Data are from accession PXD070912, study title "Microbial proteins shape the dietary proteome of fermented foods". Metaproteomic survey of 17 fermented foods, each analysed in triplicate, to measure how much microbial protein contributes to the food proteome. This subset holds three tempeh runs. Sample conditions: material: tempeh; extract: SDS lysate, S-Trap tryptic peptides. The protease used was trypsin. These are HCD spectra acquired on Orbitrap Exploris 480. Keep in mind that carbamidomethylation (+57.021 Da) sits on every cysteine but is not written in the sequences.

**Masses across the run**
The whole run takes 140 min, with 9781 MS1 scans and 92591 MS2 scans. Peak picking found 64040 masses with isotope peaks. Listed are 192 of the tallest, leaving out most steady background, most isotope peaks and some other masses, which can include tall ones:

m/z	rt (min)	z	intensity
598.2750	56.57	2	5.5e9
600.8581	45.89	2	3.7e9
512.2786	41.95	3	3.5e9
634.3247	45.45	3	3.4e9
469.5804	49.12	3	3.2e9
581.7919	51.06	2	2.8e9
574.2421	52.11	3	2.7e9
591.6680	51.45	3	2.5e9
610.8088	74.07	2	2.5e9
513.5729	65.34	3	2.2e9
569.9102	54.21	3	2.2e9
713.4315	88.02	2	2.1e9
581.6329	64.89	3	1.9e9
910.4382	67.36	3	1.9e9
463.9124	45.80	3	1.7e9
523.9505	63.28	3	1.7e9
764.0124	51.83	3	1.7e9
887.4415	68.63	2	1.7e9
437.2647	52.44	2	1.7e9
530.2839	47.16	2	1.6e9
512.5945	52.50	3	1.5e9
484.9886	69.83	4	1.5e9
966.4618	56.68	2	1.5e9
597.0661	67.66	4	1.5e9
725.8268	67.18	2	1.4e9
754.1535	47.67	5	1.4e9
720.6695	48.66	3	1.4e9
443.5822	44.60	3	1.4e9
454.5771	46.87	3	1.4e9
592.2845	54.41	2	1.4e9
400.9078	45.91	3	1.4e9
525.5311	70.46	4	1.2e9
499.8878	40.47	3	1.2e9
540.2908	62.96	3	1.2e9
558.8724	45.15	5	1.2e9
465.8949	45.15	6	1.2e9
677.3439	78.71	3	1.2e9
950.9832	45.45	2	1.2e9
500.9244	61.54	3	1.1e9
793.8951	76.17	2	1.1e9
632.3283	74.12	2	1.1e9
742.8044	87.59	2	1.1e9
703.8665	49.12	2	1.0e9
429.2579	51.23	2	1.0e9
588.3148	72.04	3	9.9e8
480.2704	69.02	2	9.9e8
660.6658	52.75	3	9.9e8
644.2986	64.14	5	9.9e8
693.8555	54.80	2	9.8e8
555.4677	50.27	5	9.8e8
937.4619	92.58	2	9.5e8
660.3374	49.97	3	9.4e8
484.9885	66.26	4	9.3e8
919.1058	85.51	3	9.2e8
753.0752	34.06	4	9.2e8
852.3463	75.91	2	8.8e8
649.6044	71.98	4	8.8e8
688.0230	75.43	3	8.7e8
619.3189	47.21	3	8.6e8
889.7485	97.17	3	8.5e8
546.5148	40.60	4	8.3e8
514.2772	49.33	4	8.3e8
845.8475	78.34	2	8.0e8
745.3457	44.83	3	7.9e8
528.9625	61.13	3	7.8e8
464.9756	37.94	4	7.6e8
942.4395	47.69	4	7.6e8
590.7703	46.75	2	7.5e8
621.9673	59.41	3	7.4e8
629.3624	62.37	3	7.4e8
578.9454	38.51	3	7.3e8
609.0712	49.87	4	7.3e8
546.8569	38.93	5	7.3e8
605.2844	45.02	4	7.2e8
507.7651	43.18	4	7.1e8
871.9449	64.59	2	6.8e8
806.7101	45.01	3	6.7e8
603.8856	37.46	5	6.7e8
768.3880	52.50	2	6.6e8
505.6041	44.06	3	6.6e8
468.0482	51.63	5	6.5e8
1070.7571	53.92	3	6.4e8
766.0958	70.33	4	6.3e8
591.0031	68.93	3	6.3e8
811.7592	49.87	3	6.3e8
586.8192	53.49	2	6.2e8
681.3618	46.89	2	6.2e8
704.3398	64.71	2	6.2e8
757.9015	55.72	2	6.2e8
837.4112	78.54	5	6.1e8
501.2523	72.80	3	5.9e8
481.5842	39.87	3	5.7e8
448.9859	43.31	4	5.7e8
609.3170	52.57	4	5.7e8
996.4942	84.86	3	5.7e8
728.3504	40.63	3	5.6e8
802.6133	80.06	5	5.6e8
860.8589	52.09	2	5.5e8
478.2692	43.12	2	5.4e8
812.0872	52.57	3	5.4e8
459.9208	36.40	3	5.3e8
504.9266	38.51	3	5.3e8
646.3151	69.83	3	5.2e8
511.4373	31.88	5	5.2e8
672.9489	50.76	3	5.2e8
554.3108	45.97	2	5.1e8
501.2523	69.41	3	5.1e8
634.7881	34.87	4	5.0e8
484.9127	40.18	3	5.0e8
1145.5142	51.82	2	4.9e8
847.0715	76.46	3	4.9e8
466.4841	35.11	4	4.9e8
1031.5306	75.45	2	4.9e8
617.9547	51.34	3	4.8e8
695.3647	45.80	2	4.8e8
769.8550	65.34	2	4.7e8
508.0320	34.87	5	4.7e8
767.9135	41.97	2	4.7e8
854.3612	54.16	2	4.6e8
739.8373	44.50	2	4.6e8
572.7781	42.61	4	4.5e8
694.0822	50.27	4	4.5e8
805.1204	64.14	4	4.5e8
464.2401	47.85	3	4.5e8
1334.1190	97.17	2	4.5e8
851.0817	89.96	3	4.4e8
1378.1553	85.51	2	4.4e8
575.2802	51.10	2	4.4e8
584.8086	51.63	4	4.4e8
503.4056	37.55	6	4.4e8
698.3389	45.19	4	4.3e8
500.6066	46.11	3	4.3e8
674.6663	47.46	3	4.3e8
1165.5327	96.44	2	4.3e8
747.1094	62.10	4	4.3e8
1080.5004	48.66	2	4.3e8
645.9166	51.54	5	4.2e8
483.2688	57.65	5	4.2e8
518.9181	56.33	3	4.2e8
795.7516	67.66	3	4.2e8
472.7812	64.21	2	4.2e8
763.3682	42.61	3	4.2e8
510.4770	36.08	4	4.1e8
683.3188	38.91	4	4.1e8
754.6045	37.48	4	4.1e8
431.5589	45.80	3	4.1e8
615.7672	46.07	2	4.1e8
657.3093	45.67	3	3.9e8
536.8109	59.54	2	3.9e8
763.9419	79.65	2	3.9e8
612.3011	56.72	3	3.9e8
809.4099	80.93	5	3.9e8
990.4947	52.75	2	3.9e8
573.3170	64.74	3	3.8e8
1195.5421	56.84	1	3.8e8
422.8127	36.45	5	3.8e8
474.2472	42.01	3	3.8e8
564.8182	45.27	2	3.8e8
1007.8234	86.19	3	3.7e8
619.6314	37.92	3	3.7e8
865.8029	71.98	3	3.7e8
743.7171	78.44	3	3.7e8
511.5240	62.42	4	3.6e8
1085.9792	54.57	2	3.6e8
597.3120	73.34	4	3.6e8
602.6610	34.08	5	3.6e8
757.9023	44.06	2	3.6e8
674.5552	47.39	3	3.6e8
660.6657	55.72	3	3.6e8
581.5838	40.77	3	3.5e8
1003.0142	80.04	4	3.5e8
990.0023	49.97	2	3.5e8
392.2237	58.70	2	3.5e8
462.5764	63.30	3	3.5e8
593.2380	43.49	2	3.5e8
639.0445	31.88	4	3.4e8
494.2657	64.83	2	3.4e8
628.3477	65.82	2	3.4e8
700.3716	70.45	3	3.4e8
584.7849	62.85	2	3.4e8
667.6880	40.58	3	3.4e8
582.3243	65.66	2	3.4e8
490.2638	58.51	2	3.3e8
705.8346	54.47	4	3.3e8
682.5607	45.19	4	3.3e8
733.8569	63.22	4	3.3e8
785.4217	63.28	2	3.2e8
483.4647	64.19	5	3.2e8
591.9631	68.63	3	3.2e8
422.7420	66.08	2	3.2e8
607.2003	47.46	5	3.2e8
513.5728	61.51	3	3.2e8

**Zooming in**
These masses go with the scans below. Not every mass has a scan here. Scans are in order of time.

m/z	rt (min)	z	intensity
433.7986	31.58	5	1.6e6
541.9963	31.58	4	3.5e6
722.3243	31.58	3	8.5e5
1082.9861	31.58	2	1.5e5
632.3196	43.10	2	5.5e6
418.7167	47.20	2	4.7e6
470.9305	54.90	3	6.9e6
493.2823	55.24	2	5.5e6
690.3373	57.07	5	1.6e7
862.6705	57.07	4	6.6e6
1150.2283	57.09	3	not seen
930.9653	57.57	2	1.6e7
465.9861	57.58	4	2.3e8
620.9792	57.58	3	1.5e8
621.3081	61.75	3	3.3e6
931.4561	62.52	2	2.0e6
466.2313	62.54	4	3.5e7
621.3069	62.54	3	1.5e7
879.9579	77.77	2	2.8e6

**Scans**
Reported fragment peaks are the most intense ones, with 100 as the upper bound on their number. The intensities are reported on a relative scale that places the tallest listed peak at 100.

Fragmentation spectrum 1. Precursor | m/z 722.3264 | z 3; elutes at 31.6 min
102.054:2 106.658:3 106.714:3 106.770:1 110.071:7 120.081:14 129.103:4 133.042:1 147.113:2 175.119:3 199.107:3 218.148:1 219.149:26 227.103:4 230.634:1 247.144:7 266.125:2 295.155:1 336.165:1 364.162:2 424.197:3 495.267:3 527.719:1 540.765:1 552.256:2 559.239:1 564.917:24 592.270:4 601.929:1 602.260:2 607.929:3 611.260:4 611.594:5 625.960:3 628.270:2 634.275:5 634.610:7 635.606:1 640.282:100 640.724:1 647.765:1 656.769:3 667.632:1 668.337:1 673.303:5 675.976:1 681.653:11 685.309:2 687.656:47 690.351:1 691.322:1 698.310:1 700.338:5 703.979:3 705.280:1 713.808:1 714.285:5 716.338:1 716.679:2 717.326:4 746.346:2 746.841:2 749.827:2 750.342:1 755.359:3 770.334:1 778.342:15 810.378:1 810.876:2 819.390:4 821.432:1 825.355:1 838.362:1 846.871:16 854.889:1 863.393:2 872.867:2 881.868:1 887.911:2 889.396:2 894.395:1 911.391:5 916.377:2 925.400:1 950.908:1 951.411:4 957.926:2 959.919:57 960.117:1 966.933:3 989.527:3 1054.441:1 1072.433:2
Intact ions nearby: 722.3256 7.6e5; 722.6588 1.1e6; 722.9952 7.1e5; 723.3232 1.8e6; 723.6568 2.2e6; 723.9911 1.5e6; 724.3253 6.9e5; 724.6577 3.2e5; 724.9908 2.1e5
Peaks accounted for: 102.054 imm. E, 110.071 imm. H, 120.081 imm. F, 175.119 y1, 219.149 a2, 230.634 y3^2, 247.144 b2, 295.155 y4^2, 364.162 int(PEH), 424.197 y6^2, 607.929 y14^3, 640.282 y15^3, 673.303 y16^3, 685.309 y10^2, 700.338 y5-H2O, 749.827 y11^2, 778.342 y12^2, 838.362 y13-NH3^2, 846.871 y13^2, 911.391 y14^2, 950.908 y15-H2O^2, 951.411 y15-NH3^2, 959.919 y15^2
Call: FVPEHGEQQHEEEERER - almost certain

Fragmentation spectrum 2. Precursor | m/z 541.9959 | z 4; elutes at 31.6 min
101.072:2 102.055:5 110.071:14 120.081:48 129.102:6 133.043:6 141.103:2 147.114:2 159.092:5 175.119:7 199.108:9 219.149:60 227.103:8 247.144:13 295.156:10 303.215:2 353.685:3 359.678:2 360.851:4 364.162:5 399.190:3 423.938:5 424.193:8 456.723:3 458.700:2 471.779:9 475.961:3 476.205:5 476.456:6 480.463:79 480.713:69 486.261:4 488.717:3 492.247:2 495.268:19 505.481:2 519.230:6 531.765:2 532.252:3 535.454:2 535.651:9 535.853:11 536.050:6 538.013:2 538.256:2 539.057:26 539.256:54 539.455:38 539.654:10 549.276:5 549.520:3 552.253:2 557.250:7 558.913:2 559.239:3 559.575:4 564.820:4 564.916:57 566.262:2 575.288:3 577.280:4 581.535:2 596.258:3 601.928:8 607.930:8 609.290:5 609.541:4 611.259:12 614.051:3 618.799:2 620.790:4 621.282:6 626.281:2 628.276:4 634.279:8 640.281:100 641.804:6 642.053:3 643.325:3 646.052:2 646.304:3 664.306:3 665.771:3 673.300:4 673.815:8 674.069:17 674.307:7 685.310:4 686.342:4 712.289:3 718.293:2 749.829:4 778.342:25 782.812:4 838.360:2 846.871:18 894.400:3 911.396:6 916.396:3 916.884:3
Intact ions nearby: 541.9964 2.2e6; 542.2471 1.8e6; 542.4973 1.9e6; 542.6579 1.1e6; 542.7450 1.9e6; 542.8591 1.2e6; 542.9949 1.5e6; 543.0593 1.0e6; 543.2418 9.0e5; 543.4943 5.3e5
Same neutral mass as scan 1, at another charge and at about the same time. The peaks in common include scan 1's y10^2, y11^2, y12^2, y13^2, y14^2, y14^3, y15^3 and y16^3.
Peaks accounted for: 101.072 imm. Q, 102.055 imm. E, 110.071 imm. H, 120.081 imm. F, 175.119 y1, 199.108 int(PE-CO), 219.149 a2, 227.103 int(PE), 247.144 b2, 295.156 y4^2, 359.678 y5^2, 364.162 int(PEH), 480.463 y15^4, 480.713 y15^4 iso1, 488.717 y7^2, 519.230 y12^3, 557.250 y8^2, 564.916 y13^3, 607.930 y14^3, 621.282 y9^2, 640.281 y15^3, 673.300 y16^3, 685.310 y10^2, 749.829 y11^2, 778.342 y12^2, 838.360 y13-NH3^2, 846.871 y13^2, 911.396 y14^2
Call: FVPEHGEQQHEEEERER - almost certain

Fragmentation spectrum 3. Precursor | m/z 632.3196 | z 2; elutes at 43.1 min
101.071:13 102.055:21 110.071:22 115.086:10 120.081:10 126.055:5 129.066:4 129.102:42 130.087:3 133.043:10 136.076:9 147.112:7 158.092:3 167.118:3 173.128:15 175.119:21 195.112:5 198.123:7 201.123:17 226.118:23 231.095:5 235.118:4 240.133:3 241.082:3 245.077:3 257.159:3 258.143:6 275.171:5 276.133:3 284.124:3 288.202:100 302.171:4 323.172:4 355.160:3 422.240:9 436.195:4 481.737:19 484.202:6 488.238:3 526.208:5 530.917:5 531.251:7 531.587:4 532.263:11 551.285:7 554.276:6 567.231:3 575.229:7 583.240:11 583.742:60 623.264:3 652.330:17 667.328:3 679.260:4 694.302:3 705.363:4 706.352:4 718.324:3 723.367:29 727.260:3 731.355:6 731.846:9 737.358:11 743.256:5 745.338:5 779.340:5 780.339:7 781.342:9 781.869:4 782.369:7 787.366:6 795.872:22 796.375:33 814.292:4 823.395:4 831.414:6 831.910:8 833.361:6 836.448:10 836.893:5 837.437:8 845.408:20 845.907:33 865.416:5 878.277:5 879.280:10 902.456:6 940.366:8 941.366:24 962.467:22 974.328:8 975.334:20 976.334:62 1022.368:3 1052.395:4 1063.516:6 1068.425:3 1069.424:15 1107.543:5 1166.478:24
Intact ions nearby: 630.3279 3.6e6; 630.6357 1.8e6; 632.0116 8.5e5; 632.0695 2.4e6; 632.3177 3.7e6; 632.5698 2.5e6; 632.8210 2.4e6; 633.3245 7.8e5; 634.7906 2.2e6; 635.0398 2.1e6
Peaks accounted for: 101.071 imm. Q, 102.055 imm. E, 136.076 imm. Y, 158.092 y1-NH3, 173.128 a2, 175.119 y1, 201.123 b2, 257.159 y2-NH3, 302.171 b3, 481.737 y8^2, 532.263 y9^2, 737.358 y6, 865.416 y7, 962.467 y8, 1063.516 y9
Call: TVTPQGEYNVR - highly likely

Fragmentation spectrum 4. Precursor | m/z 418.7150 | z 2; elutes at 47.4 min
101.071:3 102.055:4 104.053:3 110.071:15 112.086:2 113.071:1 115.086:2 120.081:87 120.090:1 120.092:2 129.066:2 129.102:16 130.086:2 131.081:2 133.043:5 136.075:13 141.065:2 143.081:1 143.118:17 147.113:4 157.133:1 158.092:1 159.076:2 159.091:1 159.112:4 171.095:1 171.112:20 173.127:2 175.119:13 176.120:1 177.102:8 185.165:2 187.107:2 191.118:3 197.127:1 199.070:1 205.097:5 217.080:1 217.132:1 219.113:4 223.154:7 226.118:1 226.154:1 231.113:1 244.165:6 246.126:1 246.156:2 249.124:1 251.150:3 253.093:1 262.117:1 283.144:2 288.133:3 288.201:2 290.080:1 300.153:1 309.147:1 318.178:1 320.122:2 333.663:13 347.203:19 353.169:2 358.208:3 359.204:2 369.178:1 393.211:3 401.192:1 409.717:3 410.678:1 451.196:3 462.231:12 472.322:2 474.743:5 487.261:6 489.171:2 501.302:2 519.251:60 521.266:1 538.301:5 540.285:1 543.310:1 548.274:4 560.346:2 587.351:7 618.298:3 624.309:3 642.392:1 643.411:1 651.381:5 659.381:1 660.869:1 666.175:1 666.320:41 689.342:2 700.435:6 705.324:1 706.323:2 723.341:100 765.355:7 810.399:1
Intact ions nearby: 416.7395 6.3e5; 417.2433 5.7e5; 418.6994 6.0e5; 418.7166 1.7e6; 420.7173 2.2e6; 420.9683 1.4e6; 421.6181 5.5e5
Peaks accounted for: 112.086 imm. R-NH3, 120.081 imm. F, 143.118 a2, 158.092 y1-NH3, 171.112 b2, 175.119 y1, 176.120 y1 iso1, 177.102 int(GF-CO), 199.070 int(DT-H2O), 205.097 int(GF), 217.080 int(DT), 246.156 y2, 262.117 int(GFG), 318.178 b3, 320.122 int(FGD), 333.663 y6^2, 347.203 y3, 353.169 y7-H2O^2, 462.231 y4, 519.251 y5, 666.320 y6, 705.324 y7-H2O, 723.341 y7
Call: LGFGDTAR - almost certain

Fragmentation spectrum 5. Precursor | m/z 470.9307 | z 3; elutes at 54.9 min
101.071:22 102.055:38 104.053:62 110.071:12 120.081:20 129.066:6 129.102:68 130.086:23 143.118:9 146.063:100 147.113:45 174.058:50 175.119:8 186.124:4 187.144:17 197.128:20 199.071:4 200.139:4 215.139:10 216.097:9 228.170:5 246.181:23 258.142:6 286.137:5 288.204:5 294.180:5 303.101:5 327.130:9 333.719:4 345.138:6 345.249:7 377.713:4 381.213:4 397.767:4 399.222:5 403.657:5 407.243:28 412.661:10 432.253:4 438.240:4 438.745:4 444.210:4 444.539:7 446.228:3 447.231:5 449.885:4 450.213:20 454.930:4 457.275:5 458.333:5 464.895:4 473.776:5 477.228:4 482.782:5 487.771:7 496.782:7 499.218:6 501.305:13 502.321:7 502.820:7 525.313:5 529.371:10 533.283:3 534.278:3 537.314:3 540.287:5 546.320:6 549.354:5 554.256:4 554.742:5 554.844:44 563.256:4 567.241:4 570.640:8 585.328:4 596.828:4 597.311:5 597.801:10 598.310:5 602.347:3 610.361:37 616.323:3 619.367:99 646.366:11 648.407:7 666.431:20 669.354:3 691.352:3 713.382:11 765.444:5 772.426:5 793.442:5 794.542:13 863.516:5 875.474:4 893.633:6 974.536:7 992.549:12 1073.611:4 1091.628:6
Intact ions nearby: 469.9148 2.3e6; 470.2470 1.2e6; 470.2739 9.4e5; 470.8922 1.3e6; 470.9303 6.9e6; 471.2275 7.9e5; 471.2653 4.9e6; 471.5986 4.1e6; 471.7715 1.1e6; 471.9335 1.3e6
Peaks accounted for: 101.071 imm. Q, 102.055 imm. E, 104.053 imm. M, 110.071 imm. H, 129.102 y1-H2O, 130.086 y1-NH3, 146.063 a1, 147.113 y1, 174.058 b1, 216.097 int(SQ), 228.170 y2-H2O, 246.181 y2, 303.101 b2, 327.130 int(ESQ-H2O), 333.719 y6^2, 345.138 int(ESQ), 345.249 y3, 397.767 y7^2, 444.210 int(ESQV), 458.333 y4, 477.228 b8^2, 502.820 y9-NH3^2, 529.371 y5, 554.844 y10^2, 610.361 y11-H2O^2, 619.367 y11^2, 666.431 y6
Call: (ac)-MESQVKHALVVK - almost certain

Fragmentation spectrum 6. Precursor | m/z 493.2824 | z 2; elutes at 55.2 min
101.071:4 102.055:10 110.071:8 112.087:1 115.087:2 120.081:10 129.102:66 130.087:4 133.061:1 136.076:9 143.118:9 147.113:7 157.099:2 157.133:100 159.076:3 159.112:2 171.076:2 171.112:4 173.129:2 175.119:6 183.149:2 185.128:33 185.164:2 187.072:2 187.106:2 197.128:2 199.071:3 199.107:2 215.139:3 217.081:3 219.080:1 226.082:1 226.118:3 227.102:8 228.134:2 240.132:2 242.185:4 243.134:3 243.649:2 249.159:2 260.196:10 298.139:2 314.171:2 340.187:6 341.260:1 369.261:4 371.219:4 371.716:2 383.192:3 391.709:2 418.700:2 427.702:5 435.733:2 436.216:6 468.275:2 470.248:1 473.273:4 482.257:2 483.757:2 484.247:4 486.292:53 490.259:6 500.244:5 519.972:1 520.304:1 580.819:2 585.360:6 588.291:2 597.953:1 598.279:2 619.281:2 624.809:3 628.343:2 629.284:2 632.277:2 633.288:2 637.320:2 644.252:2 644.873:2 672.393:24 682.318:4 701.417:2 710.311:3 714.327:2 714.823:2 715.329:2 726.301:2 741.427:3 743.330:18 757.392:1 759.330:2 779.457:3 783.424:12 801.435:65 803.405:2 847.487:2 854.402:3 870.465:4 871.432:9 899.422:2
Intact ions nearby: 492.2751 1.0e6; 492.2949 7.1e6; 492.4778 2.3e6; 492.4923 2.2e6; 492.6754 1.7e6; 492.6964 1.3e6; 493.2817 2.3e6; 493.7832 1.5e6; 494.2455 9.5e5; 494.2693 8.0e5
Peaks accounted for: 102.055 imm. E, 129.102 y1-H2O, 130.087 y1-NH3, 147.113 y1, 157.133 a2, 159.112 int(SV-CO), 185.128 b2, 187.106 int(SV), 197.128 int(VP), 199.071 int(ES-H2O), 199.107 int(PE-CO), 215.139 int(IE-CO), 217.081 int(ES), 227.102 int(PE), 242.185 y2-H2O, 243.134 int(IE), 243.649 y4^2, 260.196 y2, 314.171 b3, 340.187 int(PEL), 383.192 b4-H2O, 482.257 b5-H2O, 486.292 y4, 585.360 y5, 672.393 y6, 783.424 y7-H2O, 801.435 y7
Call: AIESVPELK - almost certain

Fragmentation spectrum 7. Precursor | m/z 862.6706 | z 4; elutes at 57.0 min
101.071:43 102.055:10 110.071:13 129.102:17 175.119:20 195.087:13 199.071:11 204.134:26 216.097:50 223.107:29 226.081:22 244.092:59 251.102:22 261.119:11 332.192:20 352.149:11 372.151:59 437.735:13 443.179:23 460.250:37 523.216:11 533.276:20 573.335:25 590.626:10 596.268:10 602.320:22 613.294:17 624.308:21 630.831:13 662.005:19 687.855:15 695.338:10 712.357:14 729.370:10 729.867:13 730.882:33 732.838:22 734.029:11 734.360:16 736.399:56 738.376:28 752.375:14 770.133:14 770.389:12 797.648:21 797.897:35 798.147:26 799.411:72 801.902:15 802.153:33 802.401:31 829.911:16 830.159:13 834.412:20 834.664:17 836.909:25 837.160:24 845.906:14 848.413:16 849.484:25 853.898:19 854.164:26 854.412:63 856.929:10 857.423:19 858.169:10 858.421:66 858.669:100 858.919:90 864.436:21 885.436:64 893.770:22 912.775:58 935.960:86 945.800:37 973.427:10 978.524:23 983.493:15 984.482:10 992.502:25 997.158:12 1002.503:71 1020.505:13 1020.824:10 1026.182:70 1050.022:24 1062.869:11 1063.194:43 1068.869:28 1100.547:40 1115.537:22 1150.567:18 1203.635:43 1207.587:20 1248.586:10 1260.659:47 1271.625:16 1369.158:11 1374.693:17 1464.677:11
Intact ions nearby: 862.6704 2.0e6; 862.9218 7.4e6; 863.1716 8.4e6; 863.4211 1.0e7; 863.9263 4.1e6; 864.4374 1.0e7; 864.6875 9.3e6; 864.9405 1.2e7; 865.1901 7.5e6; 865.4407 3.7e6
Peaks accounted for: 101.071 imm. Q, 102.055 imm. E, 110.071 imm. H, 175.119 y1, 195.087 int(GH), 216.097 a2, 226.081 b2-H2O, 244.092 b2, 372.151 b3, 437.735 y7^2, 533.276 y14^3, 590.626 y16^3, 596.268 b6-NH3, 602.320 y10^2, 613.294 b6, 624.308 y17^3, 662.005 y18^3, 695.338 b7-NH3, 712.357 b7, 730.882 y13^2, 732.838 b14^2, 734.029 y20^3, 734.360 y20^3 iso1, 799.411 y14^2, 801.902 y30^4, 802.153 y30^4 iso1, 802.401 y30^4 iso2, 848.413 y15-NH3^2, 856.929 y15^2, 857.423 y7-NH3, 858.169 precursor-H2O^4, 858.421 precursor-NH3^4, 858.669 precursor-NH3^4 iso1, 858.919 precursor-NH3^4 iso2, 885.436 y16^2, 893.770 y24^3, 912.775 y25^3, 935.960 y17^2, 945.800 y26^3, 983.493 y27^3, 992.502 y18^2, 1002.503 y28^3, 1020.824 b29^3, 1026.182 y29^3, 1050.022 y19^2, 1068.869 y30^3, 1100.547 y20^2, 1203.635 y10, 1207.587 y22^2, 1248.586 b12, 1271.625 y23^2, 1464.677 b14
Call: NEQAGLVGHQDVTDITGDHGVTVTETTFHGRR - almost certain

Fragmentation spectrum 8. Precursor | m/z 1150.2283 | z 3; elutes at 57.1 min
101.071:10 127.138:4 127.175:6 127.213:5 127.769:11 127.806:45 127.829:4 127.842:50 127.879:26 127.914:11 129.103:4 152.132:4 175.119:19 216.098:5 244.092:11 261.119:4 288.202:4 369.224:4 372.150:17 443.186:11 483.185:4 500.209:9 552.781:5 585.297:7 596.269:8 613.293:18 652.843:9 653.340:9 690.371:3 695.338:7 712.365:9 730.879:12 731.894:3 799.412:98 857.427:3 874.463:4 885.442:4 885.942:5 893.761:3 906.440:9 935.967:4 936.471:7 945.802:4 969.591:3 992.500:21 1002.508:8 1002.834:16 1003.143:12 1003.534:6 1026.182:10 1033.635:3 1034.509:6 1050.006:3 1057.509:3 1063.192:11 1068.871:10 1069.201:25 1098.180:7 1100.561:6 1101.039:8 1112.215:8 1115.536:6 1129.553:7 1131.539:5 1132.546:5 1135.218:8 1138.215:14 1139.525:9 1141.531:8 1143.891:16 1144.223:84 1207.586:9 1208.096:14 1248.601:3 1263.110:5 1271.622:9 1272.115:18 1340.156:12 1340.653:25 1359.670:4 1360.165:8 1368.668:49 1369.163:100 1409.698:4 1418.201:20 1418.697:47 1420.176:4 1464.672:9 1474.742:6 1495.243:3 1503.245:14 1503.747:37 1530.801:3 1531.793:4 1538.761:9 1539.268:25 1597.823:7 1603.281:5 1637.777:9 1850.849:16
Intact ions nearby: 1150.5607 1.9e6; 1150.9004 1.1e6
Peaks accounted for: 101.071 imm. Q, 175.119 y1, 216.098 a2, 244.092 b2, 372.150 b3, 443.186 b4, 483.185 b5-NH3, 500.209 b5, 552.781 y9^2, 585.297 a6, 596.269 b6-NH3, 613.293 b6, 652.843 y11^2, 653.340 y11^2 iso1, 695.338 b7-NH3, 712.365 b7, 730.879 y13^2, 799.412 y14^2, 857.427 y7-NH3, 874.463 y7, 885.442 y16^2, 885.942 y16^2 iso1, 906.440 b9, 935.967 y17^2, 936.471 y17^2 iso1, 992.500 y18^2, 1026.182 y29^3, 1034.509 b10, 1050.006 y19^2, 1068.871 y30^3, 1069.201 y30^3 iso1, 1100.561 y20^2, 1131.539 b11-H2O, 1132.546 b11-H2O iso1, 1143.891 precursor-H2O^3, 1144.223 precursor-NH3^3, 1207.586 y22^2, 1208.096 y22^2 iso1, 1248.601 b12, 1263.110 y23-NH3^2, 1271.622 y23^2, 1272.115 y23^2 iso1, 1340.156 y24^2, 1340.653 y24^2 iso1, 1359.670 y25-H2O^2, 1360.165 y25-NH3^2, 1368.668 y25^2, 1369.163 y25^2 iso1, 1409.698 y26-NH3^2, 1418.201 y26^2, 1418.697 y26^2 iso1, 1464.672 b14, 1474.742 y27^2, 1503.245 y28^2, 1503.747 y28^2 iso1, 1538.761 y29^2, 1539.268 y29^2 iso1, 1597.823 y14, 1850.849 b18
Call: NEQAGLVGHQDVTDITGDHGVTVTETTFHGRR picked at isotope +1 - almost certain

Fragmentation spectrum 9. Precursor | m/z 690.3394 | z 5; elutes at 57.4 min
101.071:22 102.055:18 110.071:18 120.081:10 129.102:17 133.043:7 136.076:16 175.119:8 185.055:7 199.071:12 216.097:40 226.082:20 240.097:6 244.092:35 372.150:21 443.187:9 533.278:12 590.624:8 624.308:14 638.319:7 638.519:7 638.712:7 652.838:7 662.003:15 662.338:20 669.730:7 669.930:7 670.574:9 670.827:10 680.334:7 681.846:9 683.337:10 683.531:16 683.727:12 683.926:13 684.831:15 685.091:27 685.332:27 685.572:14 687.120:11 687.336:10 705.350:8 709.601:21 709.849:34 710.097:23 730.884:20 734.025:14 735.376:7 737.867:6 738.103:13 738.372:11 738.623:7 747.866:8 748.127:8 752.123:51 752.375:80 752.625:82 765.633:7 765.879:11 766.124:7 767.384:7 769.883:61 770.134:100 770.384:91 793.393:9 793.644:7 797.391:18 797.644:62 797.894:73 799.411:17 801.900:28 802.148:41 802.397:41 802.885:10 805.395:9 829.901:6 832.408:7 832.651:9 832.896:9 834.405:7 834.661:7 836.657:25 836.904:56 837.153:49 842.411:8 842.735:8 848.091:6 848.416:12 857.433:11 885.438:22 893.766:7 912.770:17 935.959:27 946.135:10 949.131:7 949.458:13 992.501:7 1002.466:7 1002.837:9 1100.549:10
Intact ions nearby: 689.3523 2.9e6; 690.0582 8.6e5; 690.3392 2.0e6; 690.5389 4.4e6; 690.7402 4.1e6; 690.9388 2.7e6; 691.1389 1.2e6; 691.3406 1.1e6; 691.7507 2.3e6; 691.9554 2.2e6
The same neutral mass as scan 7, in a different charge state and at about the same time. Shared peaks include that scan's y17^2, y17^3, y18^2, y18^3, y20^2, y20^3, y24^3 and y25^3.
Peaks accounted for: 101.071 imm. Q, 102.055 imm. E, 110.071 imm. H, 120.081 imm. F, 175.119 y1, 216.097 a2, 226.082 b2-H2O, 244.092 b2, 372.150 b3, 443.187 b4, 533.278 y14^3, 590.624 y16^3, 624.308 y17^3, 652.838 y11^2, 662.003 y18^3, 662.338 y18^3 iso1, 730.884 y13^2, 734.025 y20^3, 799.411 y14^2, 805.395 y22^3, 848.416 y15-NH3^2, 857.433 y7-NH3, 885.438 y16^2, 893.766 y24^3, 912.770 y25^3, 935.959 y17^2, 992.501 y18^2, 1100.549 y20^2
Call: NEQAGLVGHQDVTDITGDHGVTVTETTFHGRR - highly likely

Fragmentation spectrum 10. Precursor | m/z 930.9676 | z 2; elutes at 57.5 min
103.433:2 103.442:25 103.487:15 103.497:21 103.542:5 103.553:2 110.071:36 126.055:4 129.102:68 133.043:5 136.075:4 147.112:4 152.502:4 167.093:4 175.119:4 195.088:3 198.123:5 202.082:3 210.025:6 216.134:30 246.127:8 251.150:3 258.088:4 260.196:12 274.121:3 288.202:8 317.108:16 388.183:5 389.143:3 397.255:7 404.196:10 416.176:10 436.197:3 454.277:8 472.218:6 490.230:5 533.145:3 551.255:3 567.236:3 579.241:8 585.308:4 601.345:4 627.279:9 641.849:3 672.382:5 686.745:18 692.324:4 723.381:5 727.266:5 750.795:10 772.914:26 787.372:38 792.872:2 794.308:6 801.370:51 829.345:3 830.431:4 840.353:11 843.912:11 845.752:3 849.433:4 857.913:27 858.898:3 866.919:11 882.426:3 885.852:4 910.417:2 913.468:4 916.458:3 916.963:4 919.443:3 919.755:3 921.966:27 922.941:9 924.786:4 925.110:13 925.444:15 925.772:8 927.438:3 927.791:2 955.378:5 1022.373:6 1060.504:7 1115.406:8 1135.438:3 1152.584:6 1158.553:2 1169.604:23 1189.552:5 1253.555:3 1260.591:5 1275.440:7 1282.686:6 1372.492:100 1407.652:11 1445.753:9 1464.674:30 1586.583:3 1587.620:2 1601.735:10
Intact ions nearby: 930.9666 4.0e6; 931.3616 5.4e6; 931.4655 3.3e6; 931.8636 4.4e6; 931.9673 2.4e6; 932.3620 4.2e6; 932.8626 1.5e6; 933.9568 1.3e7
Peaks accounted for: 110.071 imm. H, 129.102 y1-H2O, 136.075 imm. Y, 147.112 y1, 202.082 b2, 260.196 y2, 317.108 b3, 388.183 a4, 397.255 y3, 416.176 b4, 454.277 y4, 472.218 int(RDEA), 579.241 b5, 585.308 y10^2, 601.345 y5, 641.849 y11^2, 672.382 y6, 692.324 b6, 723.381 y12^2, 772.914 y13^2, 801.370 b14^2, 830.431 y14^2, 857.913 b15^2, 916.458 y8, 921.966 precursor-H2O^2, 1060.504 b9, 1152.584 y10-NH3, 1169.604 y10, 1189.552 b10, 1260.591 b11, 1282.686 y11, 1407.652 b12, 1445.753 y12, 1464.674 b13, 1601.735 b14
Call: SNDVYLPRDEAFGHLK - almost certain

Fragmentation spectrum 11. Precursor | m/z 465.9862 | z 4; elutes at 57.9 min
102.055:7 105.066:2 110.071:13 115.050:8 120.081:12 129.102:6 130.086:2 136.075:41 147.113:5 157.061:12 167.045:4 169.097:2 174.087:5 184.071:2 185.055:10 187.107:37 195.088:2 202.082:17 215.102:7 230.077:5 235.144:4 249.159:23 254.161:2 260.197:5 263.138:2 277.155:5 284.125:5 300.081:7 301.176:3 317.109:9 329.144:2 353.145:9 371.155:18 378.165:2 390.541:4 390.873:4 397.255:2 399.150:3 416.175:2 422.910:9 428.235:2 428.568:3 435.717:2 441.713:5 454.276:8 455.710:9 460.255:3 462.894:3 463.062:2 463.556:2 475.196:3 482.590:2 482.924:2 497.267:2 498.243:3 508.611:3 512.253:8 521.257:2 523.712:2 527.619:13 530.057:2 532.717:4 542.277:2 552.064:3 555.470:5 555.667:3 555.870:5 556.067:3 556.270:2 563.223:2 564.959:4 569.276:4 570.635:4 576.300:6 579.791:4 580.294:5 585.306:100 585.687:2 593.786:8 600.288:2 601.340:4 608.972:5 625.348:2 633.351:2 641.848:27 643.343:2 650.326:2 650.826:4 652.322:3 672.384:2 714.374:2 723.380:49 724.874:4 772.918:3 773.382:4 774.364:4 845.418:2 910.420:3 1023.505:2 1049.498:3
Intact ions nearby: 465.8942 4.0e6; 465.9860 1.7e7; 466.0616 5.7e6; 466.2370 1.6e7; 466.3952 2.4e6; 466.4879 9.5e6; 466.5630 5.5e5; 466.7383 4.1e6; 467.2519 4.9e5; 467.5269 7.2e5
Same neutral mass as scan 10, in a different charge state and at about the same time. Shared peaks include scan 10's y3, y4, y5, y6, y10^2, y11^2, y12^2 and y13^2.
Peaks accounted for: 102.055 imm. E, 110.071 imm. H, 120.081 imm. F, 129.102 y1-H2O, 130.086 y1-NH3, 136.075 imm. Y, 147.113 y1, 174.087 a2, 184.071 b2-H2O, 185.055 b2-NH3, 187.107 int(DV-CO), 195.088 int(GH), 202.082 b2, 215.102 int(DV), 230.077 int(ND), 235.144 int(VY-CO), 249.159 int(YL-CO), 254.161 int(PR), 260.197 y2, 263.138 int(VY), 277.155 int(YL), 300.081 b3-NH3, 301.176 y5^2, 317.109 b3, 329.144 int(NDV), 378.165 int(DVY), 390.541 y10^3, 390.873 y10^3 iso1, 397.255 y3, 399.150 b4-NH3, 416.175 b4, 428.235 y11^3, 428.568 y11^3 iso1, 454.276 y4, 482.590 y12^3, 482.924 y12^3 iso1, 576.300 y10-H2O^2, 585.306 y10^2, 601.340 y5, 641.848 y11^2, 672.384 y6, 714.374 y12-H2O^2, 723.380 y12^2, 772.918 y13^2
Call: SNDVYLPRDEAFGHLK - almost certain

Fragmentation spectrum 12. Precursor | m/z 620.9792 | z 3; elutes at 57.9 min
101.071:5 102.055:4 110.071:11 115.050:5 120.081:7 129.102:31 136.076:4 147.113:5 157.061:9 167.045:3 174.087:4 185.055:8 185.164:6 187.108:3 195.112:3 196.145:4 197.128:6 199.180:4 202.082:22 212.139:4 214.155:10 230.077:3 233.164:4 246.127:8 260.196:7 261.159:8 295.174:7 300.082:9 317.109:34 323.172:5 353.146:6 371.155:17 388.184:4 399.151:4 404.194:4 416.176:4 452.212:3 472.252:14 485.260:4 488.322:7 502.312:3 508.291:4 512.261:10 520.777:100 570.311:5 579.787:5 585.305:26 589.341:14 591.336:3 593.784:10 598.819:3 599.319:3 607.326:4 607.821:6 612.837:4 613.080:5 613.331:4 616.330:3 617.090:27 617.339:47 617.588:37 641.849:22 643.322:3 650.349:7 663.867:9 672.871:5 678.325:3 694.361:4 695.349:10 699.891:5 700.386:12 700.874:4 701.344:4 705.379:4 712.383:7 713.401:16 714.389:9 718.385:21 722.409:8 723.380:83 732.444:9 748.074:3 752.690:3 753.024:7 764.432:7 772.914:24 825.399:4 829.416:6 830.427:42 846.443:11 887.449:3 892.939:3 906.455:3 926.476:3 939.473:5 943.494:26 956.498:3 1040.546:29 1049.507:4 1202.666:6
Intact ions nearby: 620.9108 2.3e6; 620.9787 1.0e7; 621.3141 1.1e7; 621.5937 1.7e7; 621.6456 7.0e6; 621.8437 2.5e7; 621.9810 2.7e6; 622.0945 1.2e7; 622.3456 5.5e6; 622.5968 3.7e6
The same neutral mass as scan 11, at another charge and at about the same time. Recurring here: that scan's b3, b4, y1, y2, y10^2, y11^2, y12^2 and y13^2.
Peaks accounted for: 102.055 imm. E, 110.071 imm. H, 120.081 imm. F, 129.102 y1-H2O, 136.076 imm. Y, 147.113 y1, 174.087 a2, 185.055 b2-NH3, 202.082 b2, 260.196 y2, 300.082 b3-NH3, 317.109 b3, 388.184 a4, 399.151 b4-NH3, 416.176 b4, 585.305 y10^2, 641.849 y11^2, 723.380 y12^2, 772.914 y13^2, 830.427 y14^2, 887.449 y15^2
Call: SNDVYLPRDEAFGHLK - almost certain

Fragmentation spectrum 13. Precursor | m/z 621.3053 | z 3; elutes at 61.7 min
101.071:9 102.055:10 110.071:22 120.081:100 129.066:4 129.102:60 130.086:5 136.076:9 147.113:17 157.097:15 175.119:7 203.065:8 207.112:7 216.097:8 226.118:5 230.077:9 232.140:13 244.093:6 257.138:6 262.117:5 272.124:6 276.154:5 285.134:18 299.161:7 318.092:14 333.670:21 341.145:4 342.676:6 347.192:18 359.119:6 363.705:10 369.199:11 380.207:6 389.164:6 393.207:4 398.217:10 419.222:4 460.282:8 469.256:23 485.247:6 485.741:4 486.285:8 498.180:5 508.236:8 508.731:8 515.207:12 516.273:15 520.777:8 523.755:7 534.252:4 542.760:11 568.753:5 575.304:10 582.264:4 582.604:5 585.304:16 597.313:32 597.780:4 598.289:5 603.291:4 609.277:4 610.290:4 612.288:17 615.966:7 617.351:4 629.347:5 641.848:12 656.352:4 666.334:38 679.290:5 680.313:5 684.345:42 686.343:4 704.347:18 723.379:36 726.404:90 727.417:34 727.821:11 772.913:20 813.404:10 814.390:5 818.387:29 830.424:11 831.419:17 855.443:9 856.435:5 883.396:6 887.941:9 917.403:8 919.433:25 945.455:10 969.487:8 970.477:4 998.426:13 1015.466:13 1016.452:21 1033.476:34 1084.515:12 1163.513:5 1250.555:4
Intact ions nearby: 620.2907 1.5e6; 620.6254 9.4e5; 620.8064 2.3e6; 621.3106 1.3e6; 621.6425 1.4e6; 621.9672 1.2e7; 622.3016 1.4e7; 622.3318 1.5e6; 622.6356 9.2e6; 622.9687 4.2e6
Relative to scan 10, this peptide measures about 0.97 Da heavier. Recurring here: that scan's y1, y10^2, y11^2, y12^2, y13^2 and y14^2.
Peaks accounted for: 102.055 imm. E, 110.071 imm. H, 120.081 imm. F, 129.102 y1-H2O, 130.086 y1-NH3, 136.076 imm. Y, 147.113 y1, 203.065 b2, 318.092 b3, 585.304 y10^2, 641.848 y11^2, 723.379 y12^2, 772.913 y13^2, 830.424 y14^2, 887.941 y15^2
Call: SN(deam)DVYLPRDEAFGHLK - highly likely

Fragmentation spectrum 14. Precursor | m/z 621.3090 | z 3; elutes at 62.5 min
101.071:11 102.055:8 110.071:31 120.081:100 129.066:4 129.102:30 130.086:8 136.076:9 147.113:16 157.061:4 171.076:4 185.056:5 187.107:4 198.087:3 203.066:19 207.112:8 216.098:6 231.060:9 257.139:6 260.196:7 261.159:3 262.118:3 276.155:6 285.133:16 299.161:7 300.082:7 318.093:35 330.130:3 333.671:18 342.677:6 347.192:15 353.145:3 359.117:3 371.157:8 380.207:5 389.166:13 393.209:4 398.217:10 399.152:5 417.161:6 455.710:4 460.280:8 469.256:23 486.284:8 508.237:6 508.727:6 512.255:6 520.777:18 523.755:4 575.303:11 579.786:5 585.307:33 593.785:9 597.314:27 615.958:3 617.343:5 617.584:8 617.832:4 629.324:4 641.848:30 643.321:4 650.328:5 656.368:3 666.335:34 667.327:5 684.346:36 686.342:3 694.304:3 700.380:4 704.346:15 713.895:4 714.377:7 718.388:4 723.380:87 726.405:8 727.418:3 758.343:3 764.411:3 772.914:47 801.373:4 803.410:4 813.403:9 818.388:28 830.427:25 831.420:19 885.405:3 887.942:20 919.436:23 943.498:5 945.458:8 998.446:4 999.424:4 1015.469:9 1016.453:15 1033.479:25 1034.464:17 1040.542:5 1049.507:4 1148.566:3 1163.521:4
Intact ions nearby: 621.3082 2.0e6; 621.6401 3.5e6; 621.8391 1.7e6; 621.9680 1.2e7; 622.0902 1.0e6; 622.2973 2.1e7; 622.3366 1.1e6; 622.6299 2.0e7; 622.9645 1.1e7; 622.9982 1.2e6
Same precursor as scan 13. Shared peaks include scan 13's b3, y1, y10^2, y11^2, y12^2, y13^2, y14^2 and y15^2.
Peaks accounted for: 102.055 imm. E, 110.071 imm. H, 120.081 imm. F, 129.102 y1-H2O, 130.086 y1-NH3, 136.076 imm. Y, 147.113 y1, 185.056 b2-H2O, 203.066 b2, 231.060 int(N(deam)D), 260.196 y2, 300.082 b3-H2O, 318.093 b3, 330.130 int(N(deam)DV), 389.166 a4, 399.152 b4-H2O, 417.161 b4, 585.307 y10^2, 641.848 y11^2, 714.377 y12-H2O^2, 723.380 y12^2, 772.914 y13^2, 830.427 y14^2, 887.942 y15^2
Call: SN(deam)DVYLPRDEAFGHLK - almost certain

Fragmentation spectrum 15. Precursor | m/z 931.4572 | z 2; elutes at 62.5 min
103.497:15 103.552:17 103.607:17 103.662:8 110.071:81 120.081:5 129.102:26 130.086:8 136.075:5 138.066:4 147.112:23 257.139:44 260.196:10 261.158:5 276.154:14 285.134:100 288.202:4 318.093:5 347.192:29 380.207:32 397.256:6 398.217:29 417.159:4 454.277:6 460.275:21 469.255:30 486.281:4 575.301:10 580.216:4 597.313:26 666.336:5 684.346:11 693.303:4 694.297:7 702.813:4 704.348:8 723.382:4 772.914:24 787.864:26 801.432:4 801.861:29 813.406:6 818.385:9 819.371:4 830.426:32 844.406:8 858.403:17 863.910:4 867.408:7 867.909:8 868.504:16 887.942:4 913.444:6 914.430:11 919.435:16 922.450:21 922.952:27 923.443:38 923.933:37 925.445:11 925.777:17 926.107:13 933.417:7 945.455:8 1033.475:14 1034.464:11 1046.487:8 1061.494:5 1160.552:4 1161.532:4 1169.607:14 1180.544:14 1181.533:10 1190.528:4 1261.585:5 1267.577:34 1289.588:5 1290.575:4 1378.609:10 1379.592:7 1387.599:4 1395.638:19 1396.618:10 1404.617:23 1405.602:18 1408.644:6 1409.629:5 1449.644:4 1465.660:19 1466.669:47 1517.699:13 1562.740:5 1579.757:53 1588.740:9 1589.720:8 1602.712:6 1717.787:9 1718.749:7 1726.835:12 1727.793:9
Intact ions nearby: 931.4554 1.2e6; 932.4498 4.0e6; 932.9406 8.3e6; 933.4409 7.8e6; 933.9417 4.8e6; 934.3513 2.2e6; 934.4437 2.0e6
Same neutral mass as scan 14, at another charge and at about the same time. Recurring here: that scan's b3, b4, y1, y2, y12^2, y13^2, y14^2 and y15^2.
Peaks accounted for: 110.071 imm. H, 120.081 imm. F, 129.102 y1-H2O, 130.086 y1-NH3, 136.075 imm. Y, 147.112 y1, 260.196 y2, 318.093 b3, 397.256 y3, 417.159 b4, 454.277 y4, 580.216 b5, 693.303 b6, 723.382 y12^2, 772.914 y13^2, 801.432 y7, 801.861 b14^2, 830.426 y14^2, 858.403 b15^2, 887.942 y15^2, 922.450 precursor-H2O^2, 922.952 precursor-NH3^2, 1061.494 b9, 1169.607 y10, 1190.528 b10, 1261.585 b11, 1408.644 b12, 1465.660 b13, 1602.712 b14
Call: SN(deam)DVYLPRDEAFGHLK - almost certain

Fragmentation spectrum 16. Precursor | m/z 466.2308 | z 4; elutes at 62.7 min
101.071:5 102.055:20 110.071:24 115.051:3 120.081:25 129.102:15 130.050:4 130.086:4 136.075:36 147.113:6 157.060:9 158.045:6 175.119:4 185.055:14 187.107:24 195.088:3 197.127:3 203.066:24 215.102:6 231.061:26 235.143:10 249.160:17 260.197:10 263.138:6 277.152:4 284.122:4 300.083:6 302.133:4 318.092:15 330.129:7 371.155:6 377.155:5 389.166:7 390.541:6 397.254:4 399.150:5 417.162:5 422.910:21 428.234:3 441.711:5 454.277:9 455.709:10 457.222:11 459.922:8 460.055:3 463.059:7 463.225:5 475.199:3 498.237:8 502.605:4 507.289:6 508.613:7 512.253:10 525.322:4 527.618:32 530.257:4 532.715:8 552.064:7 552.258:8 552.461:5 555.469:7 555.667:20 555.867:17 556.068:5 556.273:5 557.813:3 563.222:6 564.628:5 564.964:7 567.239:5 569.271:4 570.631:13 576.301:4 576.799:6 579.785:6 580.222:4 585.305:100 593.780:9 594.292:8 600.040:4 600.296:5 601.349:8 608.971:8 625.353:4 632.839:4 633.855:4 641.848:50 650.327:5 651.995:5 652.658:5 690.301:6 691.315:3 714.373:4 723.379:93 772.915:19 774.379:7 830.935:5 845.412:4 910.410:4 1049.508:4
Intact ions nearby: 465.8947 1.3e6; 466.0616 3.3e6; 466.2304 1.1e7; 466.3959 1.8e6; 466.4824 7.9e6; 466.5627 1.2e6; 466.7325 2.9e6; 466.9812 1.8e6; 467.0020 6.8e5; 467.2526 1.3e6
The same neutral mass as scan 13, at another charge. The peaks in common include that scan's b2, b3, y1, y10^2, y11^2, y12^2 and y13^2.
Peaks accounted for: 102.055 imm. E, 110.071 imm. H, 120.081 imm. F, 129.102 y1-H2O, 130.086 y1-NH3, 136.075 imm. Y, 147.113 y1, 185.055 b2-H2O, 187.107 int(DV-CO), 195.088 int(GH), 203.066 b2, 215.102 int(DV), 231.061 int(N(deam)D), 235.143 int(VY-CO), 249.160 int(YL-CO), 260.197 y2, 263.138 int(VY), 277.152 int(YL), 300.083 b3-H2O, 318.092 b3, 330.129 int(N(deam)DV), 389.166 a4, 390.541 y10^3, 397.254 y3, 399.150 b4-H2O, 417.162 b4, 428.234 y11^3, 454.277 y4, 569.271 int(PRDEA), 576.301 y10-H2O^2, 576.799 y10-NH3^2, 580.222 b5, 585.305 y10^2, 601.349 y5, 632.839 y11-H2O^2, 641.848 y11^2, 714.373 y12-H2O^2, 723.379 y12^2, 772.915 y13^2
Call: SN(deam)DVYLPRDEAFGHLK - almost certain

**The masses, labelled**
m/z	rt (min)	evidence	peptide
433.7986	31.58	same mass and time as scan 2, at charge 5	FVPEHGEQQHEEEERER
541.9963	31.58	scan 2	FVPEHGEQQHEEEERER
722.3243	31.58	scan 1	FVPEHGEQQHEEEERER
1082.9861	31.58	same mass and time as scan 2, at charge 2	FVPEHGEQQHEEEERER
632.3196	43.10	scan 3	TVTPQGEYNVR
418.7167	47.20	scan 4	LGFGDTAR
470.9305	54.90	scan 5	(ac)-MESQVKHALVVK
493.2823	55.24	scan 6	AIESVPELK
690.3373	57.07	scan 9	NEQAGLVGHQDVTDITGDHGVTVTETTFHGRR
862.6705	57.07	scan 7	NEQAGLVGHQDVTDITGDHGVTVTETTFHGRR
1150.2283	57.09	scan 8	NEQAGLVGHQDVTDITGDHGVTVTETTFHGRR picked at isotope +1
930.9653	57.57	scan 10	SNDVYLPRDEAFGHLK
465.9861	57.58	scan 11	SNDVYLPRDEAFGHLK
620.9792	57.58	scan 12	SNDVYLPRDEAFGHLK
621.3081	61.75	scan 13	SN(deam)DVYLPRDEAFGHLK
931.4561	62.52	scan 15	SN(deam)DVYLPRDEAFGHLK
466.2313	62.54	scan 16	SN(deam)DVYLPRDEAFGHLK
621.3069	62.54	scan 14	SN(deam)DVYLPRDEAFGHLK
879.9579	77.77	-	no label